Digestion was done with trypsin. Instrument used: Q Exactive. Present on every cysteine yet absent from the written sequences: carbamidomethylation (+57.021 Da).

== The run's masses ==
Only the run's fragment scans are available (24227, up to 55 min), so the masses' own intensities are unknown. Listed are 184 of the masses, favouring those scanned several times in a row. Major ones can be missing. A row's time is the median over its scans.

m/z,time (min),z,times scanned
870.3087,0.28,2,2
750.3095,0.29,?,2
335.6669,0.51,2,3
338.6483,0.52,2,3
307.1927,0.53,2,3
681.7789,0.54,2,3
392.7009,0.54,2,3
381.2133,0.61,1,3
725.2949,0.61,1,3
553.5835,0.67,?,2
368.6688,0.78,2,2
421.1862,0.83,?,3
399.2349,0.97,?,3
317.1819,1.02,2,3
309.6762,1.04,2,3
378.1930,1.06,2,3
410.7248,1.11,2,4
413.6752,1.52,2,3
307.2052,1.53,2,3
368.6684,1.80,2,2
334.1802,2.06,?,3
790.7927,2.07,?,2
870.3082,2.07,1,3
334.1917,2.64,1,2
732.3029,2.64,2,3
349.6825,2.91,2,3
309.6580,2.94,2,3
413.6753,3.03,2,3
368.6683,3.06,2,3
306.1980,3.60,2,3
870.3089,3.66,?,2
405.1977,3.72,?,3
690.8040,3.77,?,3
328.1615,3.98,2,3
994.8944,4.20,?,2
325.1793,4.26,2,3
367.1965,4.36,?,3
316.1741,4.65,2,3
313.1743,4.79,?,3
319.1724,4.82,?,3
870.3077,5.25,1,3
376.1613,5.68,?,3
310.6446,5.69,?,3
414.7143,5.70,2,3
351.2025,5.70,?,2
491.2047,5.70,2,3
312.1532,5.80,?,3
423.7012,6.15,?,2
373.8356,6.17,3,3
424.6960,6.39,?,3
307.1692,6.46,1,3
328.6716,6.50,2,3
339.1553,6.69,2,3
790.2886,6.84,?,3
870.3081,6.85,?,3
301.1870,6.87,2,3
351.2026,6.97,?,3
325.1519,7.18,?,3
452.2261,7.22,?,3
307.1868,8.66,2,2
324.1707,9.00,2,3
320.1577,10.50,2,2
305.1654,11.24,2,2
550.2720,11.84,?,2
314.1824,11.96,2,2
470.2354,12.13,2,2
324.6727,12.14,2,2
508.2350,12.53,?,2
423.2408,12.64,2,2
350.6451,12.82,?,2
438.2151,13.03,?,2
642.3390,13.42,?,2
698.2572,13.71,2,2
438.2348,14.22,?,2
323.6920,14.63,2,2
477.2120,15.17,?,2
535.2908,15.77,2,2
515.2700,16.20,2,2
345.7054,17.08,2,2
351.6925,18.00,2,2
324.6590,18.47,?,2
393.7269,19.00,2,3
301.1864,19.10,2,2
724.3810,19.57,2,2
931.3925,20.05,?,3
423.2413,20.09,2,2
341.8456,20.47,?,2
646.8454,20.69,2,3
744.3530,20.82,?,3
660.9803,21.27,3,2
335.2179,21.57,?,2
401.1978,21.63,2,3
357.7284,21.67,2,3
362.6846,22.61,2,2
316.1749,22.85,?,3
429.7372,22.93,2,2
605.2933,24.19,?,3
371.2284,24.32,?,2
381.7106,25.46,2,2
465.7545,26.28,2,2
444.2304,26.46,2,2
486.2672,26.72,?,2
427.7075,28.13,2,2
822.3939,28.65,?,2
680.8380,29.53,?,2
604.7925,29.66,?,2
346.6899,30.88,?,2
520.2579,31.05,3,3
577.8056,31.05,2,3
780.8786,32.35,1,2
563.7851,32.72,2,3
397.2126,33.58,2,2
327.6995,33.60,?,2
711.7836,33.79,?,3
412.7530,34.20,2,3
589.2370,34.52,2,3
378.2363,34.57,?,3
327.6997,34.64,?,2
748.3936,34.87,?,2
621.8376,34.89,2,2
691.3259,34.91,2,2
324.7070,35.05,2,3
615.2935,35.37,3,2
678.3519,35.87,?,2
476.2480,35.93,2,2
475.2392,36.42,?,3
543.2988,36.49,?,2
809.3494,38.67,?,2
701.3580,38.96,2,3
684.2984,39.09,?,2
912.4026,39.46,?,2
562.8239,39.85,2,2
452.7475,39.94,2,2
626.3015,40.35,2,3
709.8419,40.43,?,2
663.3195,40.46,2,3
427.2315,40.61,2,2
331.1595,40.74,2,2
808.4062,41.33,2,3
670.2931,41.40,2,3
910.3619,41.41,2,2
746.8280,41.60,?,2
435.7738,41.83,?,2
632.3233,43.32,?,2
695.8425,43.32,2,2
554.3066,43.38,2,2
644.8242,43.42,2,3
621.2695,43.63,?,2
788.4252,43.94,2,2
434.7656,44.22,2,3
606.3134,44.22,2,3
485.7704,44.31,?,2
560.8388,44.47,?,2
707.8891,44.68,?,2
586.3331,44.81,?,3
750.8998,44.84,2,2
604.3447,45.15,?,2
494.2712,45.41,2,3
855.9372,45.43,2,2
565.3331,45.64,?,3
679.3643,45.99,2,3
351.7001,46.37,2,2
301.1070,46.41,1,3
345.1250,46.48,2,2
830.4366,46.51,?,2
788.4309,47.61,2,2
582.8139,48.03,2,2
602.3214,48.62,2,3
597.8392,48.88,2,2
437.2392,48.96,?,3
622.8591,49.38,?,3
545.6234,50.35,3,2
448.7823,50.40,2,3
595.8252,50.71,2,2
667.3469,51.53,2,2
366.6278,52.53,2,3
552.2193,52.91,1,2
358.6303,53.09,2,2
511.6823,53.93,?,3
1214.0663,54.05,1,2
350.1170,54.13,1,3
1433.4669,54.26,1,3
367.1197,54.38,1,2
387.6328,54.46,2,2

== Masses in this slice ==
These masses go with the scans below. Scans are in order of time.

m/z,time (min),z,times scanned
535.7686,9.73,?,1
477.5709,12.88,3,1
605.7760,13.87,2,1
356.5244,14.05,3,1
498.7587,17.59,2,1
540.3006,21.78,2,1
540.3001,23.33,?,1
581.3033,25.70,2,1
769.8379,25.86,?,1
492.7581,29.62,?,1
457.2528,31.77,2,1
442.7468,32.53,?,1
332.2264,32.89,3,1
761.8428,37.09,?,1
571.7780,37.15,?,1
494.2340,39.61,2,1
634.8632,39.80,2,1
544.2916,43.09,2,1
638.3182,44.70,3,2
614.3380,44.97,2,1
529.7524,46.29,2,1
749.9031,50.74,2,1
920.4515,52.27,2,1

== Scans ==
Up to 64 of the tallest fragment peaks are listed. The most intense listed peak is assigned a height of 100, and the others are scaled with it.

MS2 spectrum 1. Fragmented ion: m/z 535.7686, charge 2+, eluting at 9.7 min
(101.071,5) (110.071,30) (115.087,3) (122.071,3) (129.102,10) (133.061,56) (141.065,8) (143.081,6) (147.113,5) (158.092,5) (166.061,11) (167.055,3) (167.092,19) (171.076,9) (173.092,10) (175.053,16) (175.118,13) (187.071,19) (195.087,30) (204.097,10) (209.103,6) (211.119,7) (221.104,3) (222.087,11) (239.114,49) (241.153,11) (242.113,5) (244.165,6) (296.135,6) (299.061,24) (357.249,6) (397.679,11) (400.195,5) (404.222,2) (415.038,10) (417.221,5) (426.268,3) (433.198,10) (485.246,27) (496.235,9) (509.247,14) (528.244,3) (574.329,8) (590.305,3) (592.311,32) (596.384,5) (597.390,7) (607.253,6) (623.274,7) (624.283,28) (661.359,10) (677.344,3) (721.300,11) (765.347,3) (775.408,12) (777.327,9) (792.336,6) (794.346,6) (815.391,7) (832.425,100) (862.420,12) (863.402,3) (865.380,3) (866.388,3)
Top candidate: THGNSGLTQR
Chance of being right: 0.99
Fragment assignments: 101.071 immonium Q, 110.071 immonium H, 158.092 y1-NH3, 175.118 y1, 211.119 a2, 221.104 b2-H2O, 239.114 b2, 296.135 b3, 404.222 y3, 485.246 y9++, 574.329 y5, 661.359 y6, 775.408 y7, 832.425 y8

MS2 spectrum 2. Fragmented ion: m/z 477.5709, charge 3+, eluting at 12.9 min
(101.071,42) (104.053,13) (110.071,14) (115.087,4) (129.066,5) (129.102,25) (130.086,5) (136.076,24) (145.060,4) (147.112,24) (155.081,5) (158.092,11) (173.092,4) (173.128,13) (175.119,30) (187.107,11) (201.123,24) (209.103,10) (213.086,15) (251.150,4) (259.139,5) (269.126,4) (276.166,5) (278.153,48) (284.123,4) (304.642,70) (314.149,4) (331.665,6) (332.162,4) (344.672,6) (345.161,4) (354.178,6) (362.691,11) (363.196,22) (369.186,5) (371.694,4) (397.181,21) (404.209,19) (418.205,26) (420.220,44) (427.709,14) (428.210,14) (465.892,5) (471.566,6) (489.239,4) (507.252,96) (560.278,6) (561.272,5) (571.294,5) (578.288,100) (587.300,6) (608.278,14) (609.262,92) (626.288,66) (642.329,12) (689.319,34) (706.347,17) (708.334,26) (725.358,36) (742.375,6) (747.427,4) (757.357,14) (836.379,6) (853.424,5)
Top candidate: QERPDVQASGSTR
Chance of being right: 0.99
Fragment assignments: 101.071 a1, 145.060 internal-SG, 158.092 y1-NH3, 175.119 y1, 213.086 internal-PD, 259.139 y2-NH3, 276.166 y2, 304.642 b5-H2O++, 344.672 y7-H2O++, 345.161 y7-NH3++, 354.178 b6-H2O++, 363.196 y3, 369.186 internal-RPD, 397.181 b3-NH3, 418.205 b7-H2O++, 420.220 y4, 471.566 prec-H2O+++, 489.239 y5-H2O, 507.252 y5, 560.278 y6-H2O, 578.288 y6, 587.300 y11++, 608.278 b5-H2O, 609.262 b5-NH3, 626.288 b5, 689.319 y7-NH3, 706.347 y7, 708.334 b6-NH3, 725.358 b6, 836.379 b7-NH3, 853.424 b7

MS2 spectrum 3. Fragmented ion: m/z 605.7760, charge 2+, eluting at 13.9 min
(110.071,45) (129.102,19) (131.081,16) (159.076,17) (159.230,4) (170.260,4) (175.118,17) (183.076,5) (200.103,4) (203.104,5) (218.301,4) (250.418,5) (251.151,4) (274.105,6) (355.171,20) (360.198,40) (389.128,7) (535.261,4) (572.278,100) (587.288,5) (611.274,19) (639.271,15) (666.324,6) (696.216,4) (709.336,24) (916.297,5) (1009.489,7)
Top candidate: SADDLHPDGQR
Chance of being right: 0.99
Fragment assignments: 110.071 immonium H, 131.081 a2, 159.076 b2, 175.118 y1, 251.151 internal-LH, 274.105 b3, 355.171 y6++, 360.198 y3, 389.128 b4, 572.278 y5, 611.274 a6, 639.271 b6, 709.336 y6

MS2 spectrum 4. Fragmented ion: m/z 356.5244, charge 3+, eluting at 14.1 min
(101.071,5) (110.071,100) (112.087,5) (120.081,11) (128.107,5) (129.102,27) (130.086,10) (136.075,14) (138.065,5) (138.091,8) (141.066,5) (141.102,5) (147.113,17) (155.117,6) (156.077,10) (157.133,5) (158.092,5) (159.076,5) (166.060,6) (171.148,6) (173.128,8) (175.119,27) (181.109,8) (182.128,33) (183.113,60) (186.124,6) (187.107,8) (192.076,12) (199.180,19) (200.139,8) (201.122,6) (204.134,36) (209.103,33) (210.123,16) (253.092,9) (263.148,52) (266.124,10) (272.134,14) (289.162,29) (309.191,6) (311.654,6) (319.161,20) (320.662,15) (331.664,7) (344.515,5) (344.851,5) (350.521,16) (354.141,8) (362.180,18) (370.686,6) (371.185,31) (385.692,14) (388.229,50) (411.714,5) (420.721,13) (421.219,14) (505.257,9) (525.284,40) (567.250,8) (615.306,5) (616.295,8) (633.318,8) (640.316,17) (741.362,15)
Top candidate: QVVTDHVNR
Chance of being right: 0.99
Fragment assignments: 101.071 a1, 110.071 immonium H, 112.087 immonium R-NH3, 158.092 y1-NH3, 173.128 internal-VT-CO, 175.119 y1, 183.113 internal-VT-H2O, 200.139 a2, 201.122 internal-VT, 210.123 b2-H2O, 253.092 internal-DH, 263.148 y4++, 272.134 y2-NH3, 289.162 y2, 309.191 b3-H2O, 311.654 y5-H2O++, 320.662 y5++, 331.664 b6-H2O++, 350.521 prec-H2O+++, 354.141 internal-TDH, 362.180 y6-H2O++, 371.185 y6++, 388.229 y3, 411.714 y7-H2O++, 420.721 y7++, 525.284 y4, 640.316 y5, 741.362 y6

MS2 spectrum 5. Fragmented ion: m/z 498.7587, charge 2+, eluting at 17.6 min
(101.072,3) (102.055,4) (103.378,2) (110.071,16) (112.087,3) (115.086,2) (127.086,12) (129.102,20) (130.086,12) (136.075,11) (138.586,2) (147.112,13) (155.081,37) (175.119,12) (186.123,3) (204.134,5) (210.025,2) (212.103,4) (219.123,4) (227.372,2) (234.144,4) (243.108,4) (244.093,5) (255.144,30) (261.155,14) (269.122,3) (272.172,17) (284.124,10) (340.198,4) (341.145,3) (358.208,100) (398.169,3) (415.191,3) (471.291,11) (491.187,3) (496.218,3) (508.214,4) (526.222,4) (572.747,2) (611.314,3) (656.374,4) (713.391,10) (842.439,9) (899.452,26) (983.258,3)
Top candidate: PGEGGQLPGGK
Chance of being right: 0.99
Fragment assignments: 101.072 immonium Q, 102.055 immonium E, 127.086 a2, 129.102 y1-H2O, 130.086 y1-NH3, 147.112 y1, 155.081 b2, 186.123 y2-H2O, 204.134 y2, 212.103 internal-PGG, 243.108 internal-GGQ, 244.093 internal-GEG, 261.155 y3, 284.124 b3, 340.198 y4-H2O, 341.145 b4, 358.208 y4, 398.169 b5, 471.291 y5, 508.214 b6-H2O, 526.222 b6, 656.374 y7, 713.391 y8, 842.439 y9, 899.452 y10

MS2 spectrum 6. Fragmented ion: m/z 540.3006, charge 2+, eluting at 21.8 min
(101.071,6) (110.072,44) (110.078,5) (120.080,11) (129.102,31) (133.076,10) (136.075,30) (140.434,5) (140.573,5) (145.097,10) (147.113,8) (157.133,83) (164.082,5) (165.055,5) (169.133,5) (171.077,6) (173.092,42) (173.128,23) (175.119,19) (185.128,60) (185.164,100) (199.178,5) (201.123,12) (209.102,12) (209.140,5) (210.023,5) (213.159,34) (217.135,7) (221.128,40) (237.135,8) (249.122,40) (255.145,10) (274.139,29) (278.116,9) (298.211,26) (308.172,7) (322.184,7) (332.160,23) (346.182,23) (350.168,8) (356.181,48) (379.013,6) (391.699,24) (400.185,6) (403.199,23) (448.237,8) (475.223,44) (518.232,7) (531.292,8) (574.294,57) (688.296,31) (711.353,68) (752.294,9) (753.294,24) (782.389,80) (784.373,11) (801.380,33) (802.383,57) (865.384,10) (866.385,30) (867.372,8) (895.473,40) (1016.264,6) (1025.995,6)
Top candidate: AIIAHVEGNR
Chance of being right: 0.99
Fragment assignments: 110.072 immonium H, 157.133 a2, 175.119 y1, 185.128 b2, 209.102 internal-AH, 209.140 internal-HV-CO, 237.135 internal-HV, 298.211 b3, 308.172 internal-AHV, 322.184 internal-IAH, 346.182 y3, 356.181 y6++, 391.699 y7++, 400.185 internal-VEGN, 448.237 y8++, 475.223 y4, 531.292 prec-H2O++, 574.294 y5, 711.353 y6, 782.389 y7, 895.473 y8

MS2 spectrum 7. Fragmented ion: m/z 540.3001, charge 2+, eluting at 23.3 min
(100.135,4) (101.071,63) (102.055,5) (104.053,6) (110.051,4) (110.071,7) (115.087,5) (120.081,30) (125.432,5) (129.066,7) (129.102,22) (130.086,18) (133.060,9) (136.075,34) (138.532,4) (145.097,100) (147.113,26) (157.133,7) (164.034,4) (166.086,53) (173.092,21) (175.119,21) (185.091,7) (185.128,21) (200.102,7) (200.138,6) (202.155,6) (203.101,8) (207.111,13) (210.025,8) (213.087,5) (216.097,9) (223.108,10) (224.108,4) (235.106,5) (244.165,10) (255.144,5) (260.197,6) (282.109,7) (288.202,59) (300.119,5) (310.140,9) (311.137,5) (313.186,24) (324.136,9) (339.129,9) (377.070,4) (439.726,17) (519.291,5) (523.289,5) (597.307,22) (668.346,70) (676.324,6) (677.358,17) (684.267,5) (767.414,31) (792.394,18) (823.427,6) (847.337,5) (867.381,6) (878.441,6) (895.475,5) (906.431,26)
Top candidate: LAQVAGHDLR
Chance of being right: 0.95
Fragment assignments: 101.071 immonium Q, 110.071 immonium H, 157.133 a2, 175.119 y1, 185.128 b2, 288.202 y2, 313.186 b3, 439.726 y8-NH3++, 523.289 b6-NH3, 597.307 y5, 668.346 y6, 767.414 y7, 792.394 b8, 878.441 y8-NH3, 895.475 y8

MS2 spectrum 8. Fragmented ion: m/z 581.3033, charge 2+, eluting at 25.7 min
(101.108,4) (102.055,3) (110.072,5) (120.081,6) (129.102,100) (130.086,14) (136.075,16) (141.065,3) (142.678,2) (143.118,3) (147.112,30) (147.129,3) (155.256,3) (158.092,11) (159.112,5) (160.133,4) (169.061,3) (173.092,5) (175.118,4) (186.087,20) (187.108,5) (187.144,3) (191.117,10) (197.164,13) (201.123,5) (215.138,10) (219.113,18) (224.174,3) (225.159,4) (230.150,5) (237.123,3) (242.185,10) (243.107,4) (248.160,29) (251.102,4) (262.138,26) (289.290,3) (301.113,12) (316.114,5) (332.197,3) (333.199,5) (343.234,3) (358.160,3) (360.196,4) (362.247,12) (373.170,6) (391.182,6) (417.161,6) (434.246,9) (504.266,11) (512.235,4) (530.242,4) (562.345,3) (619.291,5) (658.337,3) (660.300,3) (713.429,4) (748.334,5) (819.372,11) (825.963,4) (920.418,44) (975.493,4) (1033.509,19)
Top candidate: KLTAEDLEDK
Chance of being right: 0.99
Fragment assignments: 101.108 a1, 102.055 immonium E, 129.102 y1-H2O, 130.086 y1-NH3, 147.112 y1, 224.174 b2-H2O, 225.159 b2-NH3, 242.185 b2, 262.138 y2, 316.114 internal-AED, 343.234 b3, 358.160 internal-EDL, 373.170 y3-H2O, 391.182 y3, 417.161 internal-TAED, 504.266 y4, 619.291 y5, 658.337 b6, 748.334 y6, 819.372 y7, 920.418 y8, 1033.509 y9

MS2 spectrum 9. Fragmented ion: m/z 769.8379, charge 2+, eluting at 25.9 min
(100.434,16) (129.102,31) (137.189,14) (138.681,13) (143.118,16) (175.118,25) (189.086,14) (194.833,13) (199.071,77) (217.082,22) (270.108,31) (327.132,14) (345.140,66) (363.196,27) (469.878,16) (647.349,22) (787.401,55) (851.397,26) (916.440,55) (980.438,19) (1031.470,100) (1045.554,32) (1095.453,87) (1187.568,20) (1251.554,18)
Top candidate: DTAGVDEGM(+15.99)NGLSTR
Chance of being right: 0.99
Fragment assignments: 175.118 y1, 189.086 a2, 199.071 b2-H2O, 217.082 b2, 270.108 b3-H2O, 327.132 b4-H2O, 345.140 b4, 363.196 y3, 647.349 y6, 787.401 y8-CH4SO, 851.397 y8, 916.440 y9-CH4SO, 980.438 y9, 1031.470 y10-CH4SO, 1095.453 y10, 1251.554 y12

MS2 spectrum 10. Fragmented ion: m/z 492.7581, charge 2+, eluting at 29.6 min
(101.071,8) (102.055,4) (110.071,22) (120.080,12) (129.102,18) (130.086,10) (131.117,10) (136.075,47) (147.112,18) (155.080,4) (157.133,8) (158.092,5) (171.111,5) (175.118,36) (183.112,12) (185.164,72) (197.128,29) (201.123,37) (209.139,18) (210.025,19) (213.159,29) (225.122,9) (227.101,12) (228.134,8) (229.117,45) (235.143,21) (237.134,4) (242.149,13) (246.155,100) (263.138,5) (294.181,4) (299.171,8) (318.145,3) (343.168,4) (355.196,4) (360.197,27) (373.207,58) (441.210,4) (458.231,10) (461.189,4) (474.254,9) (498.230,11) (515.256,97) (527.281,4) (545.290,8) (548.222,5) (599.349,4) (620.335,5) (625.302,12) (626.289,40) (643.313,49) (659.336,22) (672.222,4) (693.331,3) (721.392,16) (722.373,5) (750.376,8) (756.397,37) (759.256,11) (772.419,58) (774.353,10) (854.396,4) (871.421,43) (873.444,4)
Top candidate: IDIQGPDAR
Chance of being right: 0.99
Fragment assignments: 101.071 immonium Q, 155.080 internal-GP, 158.092 y1-NH3, 175.118 y1, 201.123 a2, 229.117 b2, 242.149 internal-IQ, 246.155 y2, 299.171 internal-IQG, 343.168 y3-H2O, 441.210 y4-NH3, 458.231 y4, 498.230 y5-NH3, 515.256 y5, 527.281 b5, 625.302 y6-H2O, 626.289 y6-NH3, 643.313 y6, 756.397 y7, 854.396 y8-NH3, 871.421 y8

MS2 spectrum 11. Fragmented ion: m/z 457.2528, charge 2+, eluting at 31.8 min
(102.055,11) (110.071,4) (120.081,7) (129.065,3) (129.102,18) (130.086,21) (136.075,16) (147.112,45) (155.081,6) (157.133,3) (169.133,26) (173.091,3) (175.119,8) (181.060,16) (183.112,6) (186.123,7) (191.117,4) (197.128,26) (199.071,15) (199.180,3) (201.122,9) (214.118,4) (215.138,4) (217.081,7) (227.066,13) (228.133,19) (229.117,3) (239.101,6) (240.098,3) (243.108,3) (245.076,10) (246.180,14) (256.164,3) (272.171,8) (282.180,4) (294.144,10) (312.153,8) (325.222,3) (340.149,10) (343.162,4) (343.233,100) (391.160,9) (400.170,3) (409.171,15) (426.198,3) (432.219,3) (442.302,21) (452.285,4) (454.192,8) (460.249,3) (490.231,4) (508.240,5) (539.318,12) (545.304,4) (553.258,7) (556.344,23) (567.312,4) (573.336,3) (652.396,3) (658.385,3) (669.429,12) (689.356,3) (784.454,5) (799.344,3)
Top candidate: EDLNVPVK
Chance of being right: 0.99
Fragment assignments: 102.055 a1, 129.102 y1-H2O, 130.086 y1-NH3, 147.112 y1, 169.133 internal-VP-CO, 186.123 internal-NV-CO, 197.128 internal-VP, 201.122 internal-DL-CO, 214.118 internal-NV, 217.081 a2, 227.066 b2-H2O, 228.133 internal-LN, 229.117 internal-DL, 245.076 b2, 246.180 y2, 325.222 y3-H2O, 340.149 b3-H2O, 343.162 internal-DLN, 343.233 y3, 442.302 y4, 454.192 b4-H2O, 539.318 y5-NH3, 553.258 b5-H2O, 556.344 y5, 652.396 y6-NH3, 669.429 y6, 784.454 y7

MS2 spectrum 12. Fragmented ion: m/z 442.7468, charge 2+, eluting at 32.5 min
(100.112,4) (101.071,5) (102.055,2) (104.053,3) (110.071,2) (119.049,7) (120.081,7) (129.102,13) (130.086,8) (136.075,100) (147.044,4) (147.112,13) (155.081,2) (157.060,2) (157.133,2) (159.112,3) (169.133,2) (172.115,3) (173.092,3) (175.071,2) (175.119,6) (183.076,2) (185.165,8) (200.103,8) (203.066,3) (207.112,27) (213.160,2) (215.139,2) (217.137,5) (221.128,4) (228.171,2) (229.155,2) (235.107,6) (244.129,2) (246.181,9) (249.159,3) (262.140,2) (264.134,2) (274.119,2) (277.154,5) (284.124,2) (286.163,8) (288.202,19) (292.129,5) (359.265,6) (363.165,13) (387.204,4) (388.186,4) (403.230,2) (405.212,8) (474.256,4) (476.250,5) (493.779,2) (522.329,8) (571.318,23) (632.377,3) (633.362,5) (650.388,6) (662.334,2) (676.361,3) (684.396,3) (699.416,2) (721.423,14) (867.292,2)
Top candidate: YAQYLVK
Chance of being right: 0.99
Fragment assignments: 101.071 immonium Q, 129.102 y1-H2O, 130.086 y1-NH3, 136.075 immonium Y, 147.112 y1, 185.165 internal-LV-CO, 200.103 internal-AQ, 207.112 a2, 213.160 internal-LV, 228.171 y2-H2O, 229.155 y2-NH3, 235.107 b2, 246.181 y2, 249.159 internal-YL-CO, 264.134 internal-QY-CO, 277.154 internal-YL, 292.129 internal-QY, 359.265 y3, 363.165 b3, 405.212 internal-QYL, 476.250 internal-AQYL, 522.329 y4, 633.362 y5-NH3, 650.388 y5, 721.423 y6

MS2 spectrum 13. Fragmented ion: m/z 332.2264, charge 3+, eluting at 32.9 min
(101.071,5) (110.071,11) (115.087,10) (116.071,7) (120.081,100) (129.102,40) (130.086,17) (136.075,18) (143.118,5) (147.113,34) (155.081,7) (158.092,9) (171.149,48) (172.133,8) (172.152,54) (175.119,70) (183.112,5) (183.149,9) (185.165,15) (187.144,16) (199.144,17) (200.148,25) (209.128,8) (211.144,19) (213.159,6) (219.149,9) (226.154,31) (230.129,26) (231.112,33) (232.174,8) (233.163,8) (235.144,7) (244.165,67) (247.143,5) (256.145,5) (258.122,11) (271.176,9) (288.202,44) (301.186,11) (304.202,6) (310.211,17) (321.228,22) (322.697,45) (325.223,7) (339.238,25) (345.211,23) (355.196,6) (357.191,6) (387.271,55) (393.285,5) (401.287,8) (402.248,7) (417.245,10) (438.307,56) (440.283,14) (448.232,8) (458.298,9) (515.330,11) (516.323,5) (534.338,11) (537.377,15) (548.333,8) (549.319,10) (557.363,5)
Top candidate: KPLVVLTPK
Chance of being right: 0.99
Fragment assignments: 129.102 y1-H2O, 130.086 y1-NH3, 147.113 y1, 209.128 b2-NH3, 211.144 b4-NH3++, 226.154 b2, 244.165 y2, 310.211 internal-PLV, 321.228 b3-H2O, 339.238 b3, 345.211 y3, 438.307 b4, 440.283 y4-H2O, 458.298 y4, 537.377 b5, 557.363 y5

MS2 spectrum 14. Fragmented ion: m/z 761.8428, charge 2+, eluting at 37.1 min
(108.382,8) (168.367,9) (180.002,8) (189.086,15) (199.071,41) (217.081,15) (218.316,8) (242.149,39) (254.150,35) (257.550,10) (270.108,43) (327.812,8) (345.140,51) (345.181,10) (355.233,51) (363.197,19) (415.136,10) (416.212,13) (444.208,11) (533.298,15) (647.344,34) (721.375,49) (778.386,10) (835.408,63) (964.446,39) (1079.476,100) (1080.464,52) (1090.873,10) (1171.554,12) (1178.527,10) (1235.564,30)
Compared with scan 9, this peptide measures about 15.99 Da lighter. The peaks in common include scan 9's b2, b4, y3 and y6. Moved by the same mass: that scan's y8 to 835.408, y9 to 964.446, y10 to 1079.476, y12 to 1235.564.
Top candidate: DTAGVDEGMNGLSTR
Chance of being right: 0.99
Fragment assignments: 189.086 a2, 199.071 b2-H2O, 217.081 b2, 270.108 b3-H2O, 345.140 b4, 363.197 y3, 416.212 a5, 444.208 b5, 533.298 y5, 647.344 y6, 778.386 y7, 835.408 y8, 964.446 y9, 1079.476 y10, 1235.564 y12

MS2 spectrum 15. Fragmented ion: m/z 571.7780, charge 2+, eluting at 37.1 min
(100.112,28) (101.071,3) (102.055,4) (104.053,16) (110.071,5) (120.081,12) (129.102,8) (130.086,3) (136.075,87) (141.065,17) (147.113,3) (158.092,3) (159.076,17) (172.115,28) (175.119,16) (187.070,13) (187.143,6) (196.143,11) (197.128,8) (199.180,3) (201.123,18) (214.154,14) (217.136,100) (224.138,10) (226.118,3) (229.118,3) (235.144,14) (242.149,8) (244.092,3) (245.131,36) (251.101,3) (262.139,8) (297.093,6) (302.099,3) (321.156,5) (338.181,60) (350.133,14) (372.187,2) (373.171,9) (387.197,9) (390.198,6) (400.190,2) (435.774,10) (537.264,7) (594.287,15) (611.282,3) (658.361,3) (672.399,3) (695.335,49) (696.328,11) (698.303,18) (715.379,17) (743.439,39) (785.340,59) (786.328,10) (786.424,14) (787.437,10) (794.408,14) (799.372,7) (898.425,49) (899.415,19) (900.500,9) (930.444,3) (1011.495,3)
Top candidate: MIISSASDYR
Chance of being right: 0.99
Fragment assignments: 104.053 immonium M, 136.075 immonium Y, 141.065 internal-SA-H2O, 158.092 y1-NH3, 159.076 internal-SA, 175.119 y1, 201.123 internal-IS, 217.136 a2, 245.131 b2, 321.156 y2-NH3, 338.181 y2, 611.282 y5, 698.303 y6, 785.340 y7, 898.425 y8, 1011.495 y9

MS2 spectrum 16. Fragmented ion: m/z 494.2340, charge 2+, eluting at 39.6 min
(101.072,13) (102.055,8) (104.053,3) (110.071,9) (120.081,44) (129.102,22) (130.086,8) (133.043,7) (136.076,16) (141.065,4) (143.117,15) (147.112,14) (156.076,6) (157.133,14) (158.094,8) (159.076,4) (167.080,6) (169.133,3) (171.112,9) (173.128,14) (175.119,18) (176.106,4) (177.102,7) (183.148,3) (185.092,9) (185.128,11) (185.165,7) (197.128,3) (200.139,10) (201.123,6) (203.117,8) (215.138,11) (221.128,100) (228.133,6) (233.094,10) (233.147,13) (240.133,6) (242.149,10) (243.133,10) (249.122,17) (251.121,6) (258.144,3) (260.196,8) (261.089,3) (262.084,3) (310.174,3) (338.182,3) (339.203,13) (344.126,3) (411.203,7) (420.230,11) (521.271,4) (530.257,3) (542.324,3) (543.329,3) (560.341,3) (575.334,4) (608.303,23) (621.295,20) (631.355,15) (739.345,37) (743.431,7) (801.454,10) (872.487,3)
Top candidate: TFMSTCLK
Chance of being right: 0.99
Fragment assignments: 104.053 immonium M, 120.081 immonium F, 129.102 y1-H2O, 130.086 y1-NH3, 133.043 immonium C(cam), 147.112 y1, 221.128 a2, 249.122 b2, 260.196 y2, 420.230 y3, 521.271 y4, 608.303 y5, 739.345 y6

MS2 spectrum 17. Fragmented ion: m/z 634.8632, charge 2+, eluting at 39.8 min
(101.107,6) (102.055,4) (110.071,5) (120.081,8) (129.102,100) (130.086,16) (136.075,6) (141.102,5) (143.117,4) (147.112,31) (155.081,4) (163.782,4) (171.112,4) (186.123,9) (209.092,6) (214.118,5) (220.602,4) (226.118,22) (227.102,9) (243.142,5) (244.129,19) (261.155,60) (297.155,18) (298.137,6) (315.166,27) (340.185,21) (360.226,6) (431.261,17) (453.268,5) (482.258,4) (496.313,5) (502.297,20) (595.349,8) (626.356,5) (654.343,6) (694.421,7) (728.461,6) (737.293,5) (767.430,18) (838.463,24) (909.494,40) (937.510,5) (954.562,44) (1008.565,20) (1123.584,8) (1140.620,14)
Top candidate: KGEPELLAAVNK
Chance of being right: 0.99
Fragment assignments: 101.107 a1, 102.055 immonium E, 129.102 y1-H2O, 130.086 y1-NH3, 143.117 internal-AV-CO, 147.112 y1, 171.112 internal-AV, 186.123 b2, 209.092 internal-EP-H2O, 214.118 internal-VN, 227.102 internal-EP, 243.142 y2-H2O, 244.129 y2-NH3, 261.155 y2, 297.155 b3-H2O, 298.137 b3-NH3, 315.166 b3, 340.185 internal-PEL, 360.226 y3, 431.261 y4, 453.268 internal-PELL, 502.297 y5, 626.356 prec-NH3++, 654.343 b6, 728.461 y7, 767.430 b7, 838.463 b8, 909.494 b9, 954.562 y9, 1008.565 b10, 1123.584 y11-NH3, 1140.620 y11

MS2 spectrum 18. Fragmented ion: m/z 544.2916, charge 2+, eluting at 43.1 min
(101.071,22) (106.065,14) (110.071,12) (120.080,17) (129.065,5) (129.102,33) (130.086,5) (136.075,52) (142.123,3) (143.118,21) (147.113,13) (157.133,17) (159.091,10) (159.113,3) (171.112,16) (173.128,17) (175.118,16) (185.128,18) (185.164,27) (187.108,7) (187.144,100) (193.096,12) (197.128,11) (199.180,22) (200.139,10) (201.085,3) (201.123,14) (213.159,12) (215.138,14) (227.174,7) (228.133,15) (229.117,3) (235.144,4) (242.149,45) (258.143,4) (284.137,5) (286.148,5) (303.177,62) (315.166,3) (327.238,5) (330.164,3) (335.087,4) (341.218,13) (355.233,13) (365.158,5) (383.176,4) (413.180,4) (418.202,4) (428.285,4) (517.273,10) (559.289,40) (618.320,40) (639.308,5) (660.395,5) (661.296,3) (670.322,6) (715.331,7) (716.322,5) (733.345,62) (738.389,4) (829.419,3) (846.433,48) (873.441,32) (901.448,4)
Top candidate: AGILDTVDQR
Chance of being right: 0.99
Fragment assignments: 101.071 a2, 129.065 b2, 175.118 y1, 242.149 b3, 286.148 y2-NH3, 303.177 y2, 327.238 a4, 330.164 internal-LDT, 355.233 b4, 418.202 y3, 517.273 y4, 618.320 y5, 715.331 y6-H2O, 716.322 y6-NH3, 733.345 y6, 846.433 y7

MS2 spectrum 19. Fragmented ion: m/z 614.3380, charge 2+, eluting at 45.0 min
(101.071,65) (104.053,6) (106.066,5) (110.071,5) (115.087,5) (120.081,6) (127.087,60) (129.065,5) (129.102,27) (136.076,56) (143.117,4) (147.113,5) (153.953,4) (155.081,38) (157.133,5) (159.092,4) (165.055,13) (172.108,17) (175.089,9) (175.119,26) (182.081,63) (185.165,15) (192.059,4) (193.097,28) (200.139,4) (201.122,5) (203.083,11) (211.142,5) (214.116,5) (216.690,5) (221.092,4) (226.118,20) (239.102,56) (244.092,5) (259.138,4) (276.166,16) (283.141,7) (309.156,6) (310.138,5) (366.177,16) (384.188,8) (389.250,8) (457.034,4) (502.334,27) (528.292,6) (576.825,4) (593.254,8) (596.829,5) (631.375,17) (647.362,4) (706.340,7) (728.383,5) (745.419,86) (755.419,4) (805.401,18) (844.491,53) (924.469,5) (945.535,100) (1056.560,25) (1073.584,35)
Top candidate: GPQTVNELLTR
Chance of being right: 0.99
Fragment assignments: 101.071 immonium Q, 127.087 a2, 155.081 b2, 175.119 y1, 201.122 internal-TV, 214.116 internal-VN, 226.118 internal-PQ, 244.092 internal-NE, 259.138 y2-NH3, 276.166 y2, 283.141 b3, 366.177 b4-H2O, 384.188 b4, 389.250 y3, 502.334 y4, 528.292 y9-H2O++, 576.825 y10-H2O++, 631.375 y5, 745.419 y6, 844.491 y7, 945.535 y8, 1056.560 y9-NH3, 1073.584 y9

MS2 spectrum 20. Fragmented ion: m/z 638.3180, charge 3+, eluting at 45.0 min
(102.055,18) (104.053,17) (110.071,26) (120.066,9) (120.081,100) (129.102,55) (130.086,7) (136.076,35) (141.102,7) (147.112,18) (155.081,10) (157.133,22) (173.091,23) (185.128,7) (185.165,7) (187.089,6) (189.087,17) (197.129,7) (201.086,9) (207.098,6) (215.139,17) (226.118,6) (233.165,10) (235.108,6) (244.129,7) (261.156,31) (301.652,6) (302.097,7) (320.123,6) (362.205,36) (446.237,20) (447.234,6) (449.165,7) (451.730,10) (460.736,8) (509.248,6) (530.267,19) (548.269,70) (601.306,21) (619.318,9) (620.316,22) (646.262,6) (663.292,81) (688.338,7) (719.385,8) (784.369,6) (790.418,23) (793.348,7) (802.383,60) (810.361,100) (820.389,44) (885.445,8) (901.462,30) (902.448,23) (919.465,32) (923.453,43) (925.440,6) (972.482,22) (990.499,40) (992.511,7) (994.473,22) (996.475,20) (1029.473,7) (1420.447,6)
Top candidate: none found

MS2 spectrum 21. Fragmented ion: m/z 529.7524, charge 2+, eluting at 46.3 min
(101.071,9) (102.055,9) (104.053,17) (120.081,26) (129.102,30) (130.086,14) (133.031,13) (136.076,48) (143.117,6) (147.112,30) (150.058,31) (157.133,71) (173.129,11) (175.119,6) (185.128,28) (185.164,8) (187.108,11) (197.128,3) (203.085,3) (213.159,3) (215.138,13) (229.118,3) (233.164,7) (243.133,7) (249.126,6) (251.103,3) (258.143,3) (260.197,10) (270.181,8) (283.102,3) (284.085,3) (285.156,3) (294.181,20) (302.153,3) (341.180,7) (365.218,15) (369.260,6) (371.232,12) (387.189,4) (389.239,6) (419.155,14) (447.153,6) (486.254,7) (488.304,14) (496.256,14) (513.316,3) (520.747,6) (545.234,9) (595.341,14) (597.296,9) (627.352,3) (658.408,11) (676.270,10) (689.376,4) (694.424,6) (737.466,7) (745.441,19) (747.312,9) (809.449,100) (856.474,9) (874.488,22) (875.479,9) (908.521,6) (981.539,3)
Top candidate: QGDYVMAFK
Chance of being right: 0.85
Fragment assignments: 101.071 a1, 104.053 immonium M, 120.081 immonium F, 129.102 y1-H2O, 130.086 y1-NH3, 136.076 immonium Y, 147.112 y1, 283.102 b3-H2O, 284.085 b3-NH3, 294.181 y2, 302.153 internal-VMA, 365.218 y3, 447.153 b4-NH3, 496.256 y4, 520.747 prec-H2O++, 545.234 b5-H2O, 676.270 b6-H2O, 747.312 b7-H2O

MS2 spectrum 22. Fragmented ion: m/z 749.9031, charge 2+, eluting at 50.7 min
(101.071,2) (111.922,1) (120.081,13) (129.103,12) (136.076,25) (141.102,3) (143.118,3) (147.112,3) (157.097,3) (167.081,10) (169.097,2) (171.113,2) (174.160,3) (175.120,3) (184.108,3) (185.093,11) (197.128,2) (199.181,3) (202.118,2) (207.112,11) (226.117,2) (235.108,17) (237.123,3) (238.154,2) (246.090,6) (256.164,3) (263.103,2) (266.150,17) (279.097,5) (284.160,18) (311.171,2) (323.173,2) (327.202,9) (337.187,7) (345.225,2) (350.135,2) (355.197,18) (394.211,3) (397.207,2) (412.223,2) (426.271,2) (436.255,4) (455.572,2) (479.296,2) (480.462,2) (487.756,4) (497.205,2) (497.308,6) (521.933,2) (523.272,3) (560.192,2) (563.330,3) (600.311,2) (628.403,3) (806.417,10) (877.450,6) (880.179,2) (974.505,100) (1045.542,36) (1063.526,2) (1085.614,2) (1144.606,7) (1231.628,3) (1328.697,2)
Top candidate: GLPSVAPAGGEAFVAR
Chance of being right: 0.99
Fragment assignments: 120.081 immonium F, 141.102 internal-AP-CO, 143.118 a2, 157.097 internal-PS-CO, 167.081 internal-PS-H2O, 169.097 internal-AP, 171.113 b2, 175.120 y1, 185.093 internal-PS, 226.117 internal-PAG, 266.150 internal-PSV-H2O, 284.160 internal-PSV, 327.202 a4, 337.187 b4-H2O, 345.225 y3, 355.197 b4, 436.255 b5-H2O, 487.756 y10++, 523.272 y11++, 563.330 y5, 806.417 y8, 877.450 y9, 974.505 y10, 1045.542 y11, 1144.606 y12, 1231.628 y13, 1328.697 y14

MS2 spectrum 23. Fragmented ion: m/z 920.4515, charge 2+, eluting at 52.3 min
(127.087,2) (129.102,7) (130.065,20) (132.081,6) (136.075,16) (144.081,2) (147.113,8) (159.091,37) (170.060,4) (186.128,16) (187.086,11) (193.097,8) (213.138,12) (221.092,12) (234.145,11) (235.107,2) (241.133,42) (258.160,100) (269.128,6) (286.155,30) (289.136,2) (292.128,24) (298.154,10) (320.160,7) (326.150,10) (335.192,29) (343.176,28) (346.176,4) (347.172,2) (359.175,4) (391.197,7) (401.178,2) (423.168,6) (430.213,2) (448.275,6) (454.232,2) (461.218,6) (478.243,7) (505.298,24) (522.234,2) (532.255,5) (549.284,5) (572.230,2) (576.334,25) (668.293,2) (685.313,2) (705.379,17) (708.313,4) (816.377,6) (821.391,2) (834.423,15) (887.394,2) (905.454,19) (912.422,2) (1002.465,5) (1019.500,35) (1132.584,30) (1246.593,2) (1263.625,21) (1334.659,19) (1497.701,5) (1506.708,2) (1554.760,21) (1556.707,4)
Top candidate: WVGYAMLNAEEAGITSK
Chance of being right: 0.99
Fragment assignments: 129.102 y1-H2O, 136.075 immonium Y, 147.113 y1, 159.091 immonium W, 193.097 internal-GY-CO, 221.092 internal-GY, 234.145 y2, 235.107 internal-YA, 258.160 a2, 286.155 b2, 292.128 internal-GYA, 320.160 internal-VGY, 335.192 y3, 343.176 b3, 359.175 internal-MLN, 391.197 internal-VGYA, 423.168 internal-GYAM, 430.213 internal-AMLN, 448.275 y4, 505.298 y5, 576.334 y6, 705.379 y7, 708.313 b6, 834.423 y8, 905.454 y9, 1002.465 y10-NH3, 1019.500 y10, 1132.584 y11, 1246.593 y12-NH3, 1263.625 y12, 1334.659 y13

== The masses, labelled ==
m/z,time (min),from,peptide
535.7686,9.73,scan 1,THGNSGLTQR
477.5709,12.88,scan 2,QERPDVQASGSTR
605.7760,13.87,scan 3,SADDLHPDGQR
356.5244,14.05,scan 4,QVVTDHVNR
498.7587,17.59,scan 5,PGEGGQLPGGK
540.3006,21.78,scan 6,AIIAHVEGNR
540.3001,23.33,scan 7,LAQVAGHDLR
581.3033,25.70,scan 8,KLTAEDLEDK
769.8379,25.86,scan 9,DTAGVDEGM(+15.99)NGLSTR
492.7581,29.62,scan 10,IDIQGPDAR
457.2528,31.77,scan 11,EDLNVPVK
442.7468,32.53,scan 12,YAQYLVK
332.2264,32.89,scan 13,KPLVVLTPK
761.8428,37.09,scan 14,DTAGVDEGMNGLSTR
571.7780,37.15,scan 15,MIISSASDYR
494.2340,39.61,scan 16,TFMSTCLK
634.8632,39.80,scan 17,KGEPELLAAVNK
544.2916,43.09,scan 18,AGILDTVDQR
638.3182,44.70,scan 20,unlabelled
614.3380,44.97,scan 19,GPQTVNELLTR
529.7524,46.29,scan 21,QGDYVMAFK
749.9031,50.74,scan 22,GLPSVAPAGGEAFVAR
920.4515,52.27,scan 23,WVGYAMLNAEEAGITSK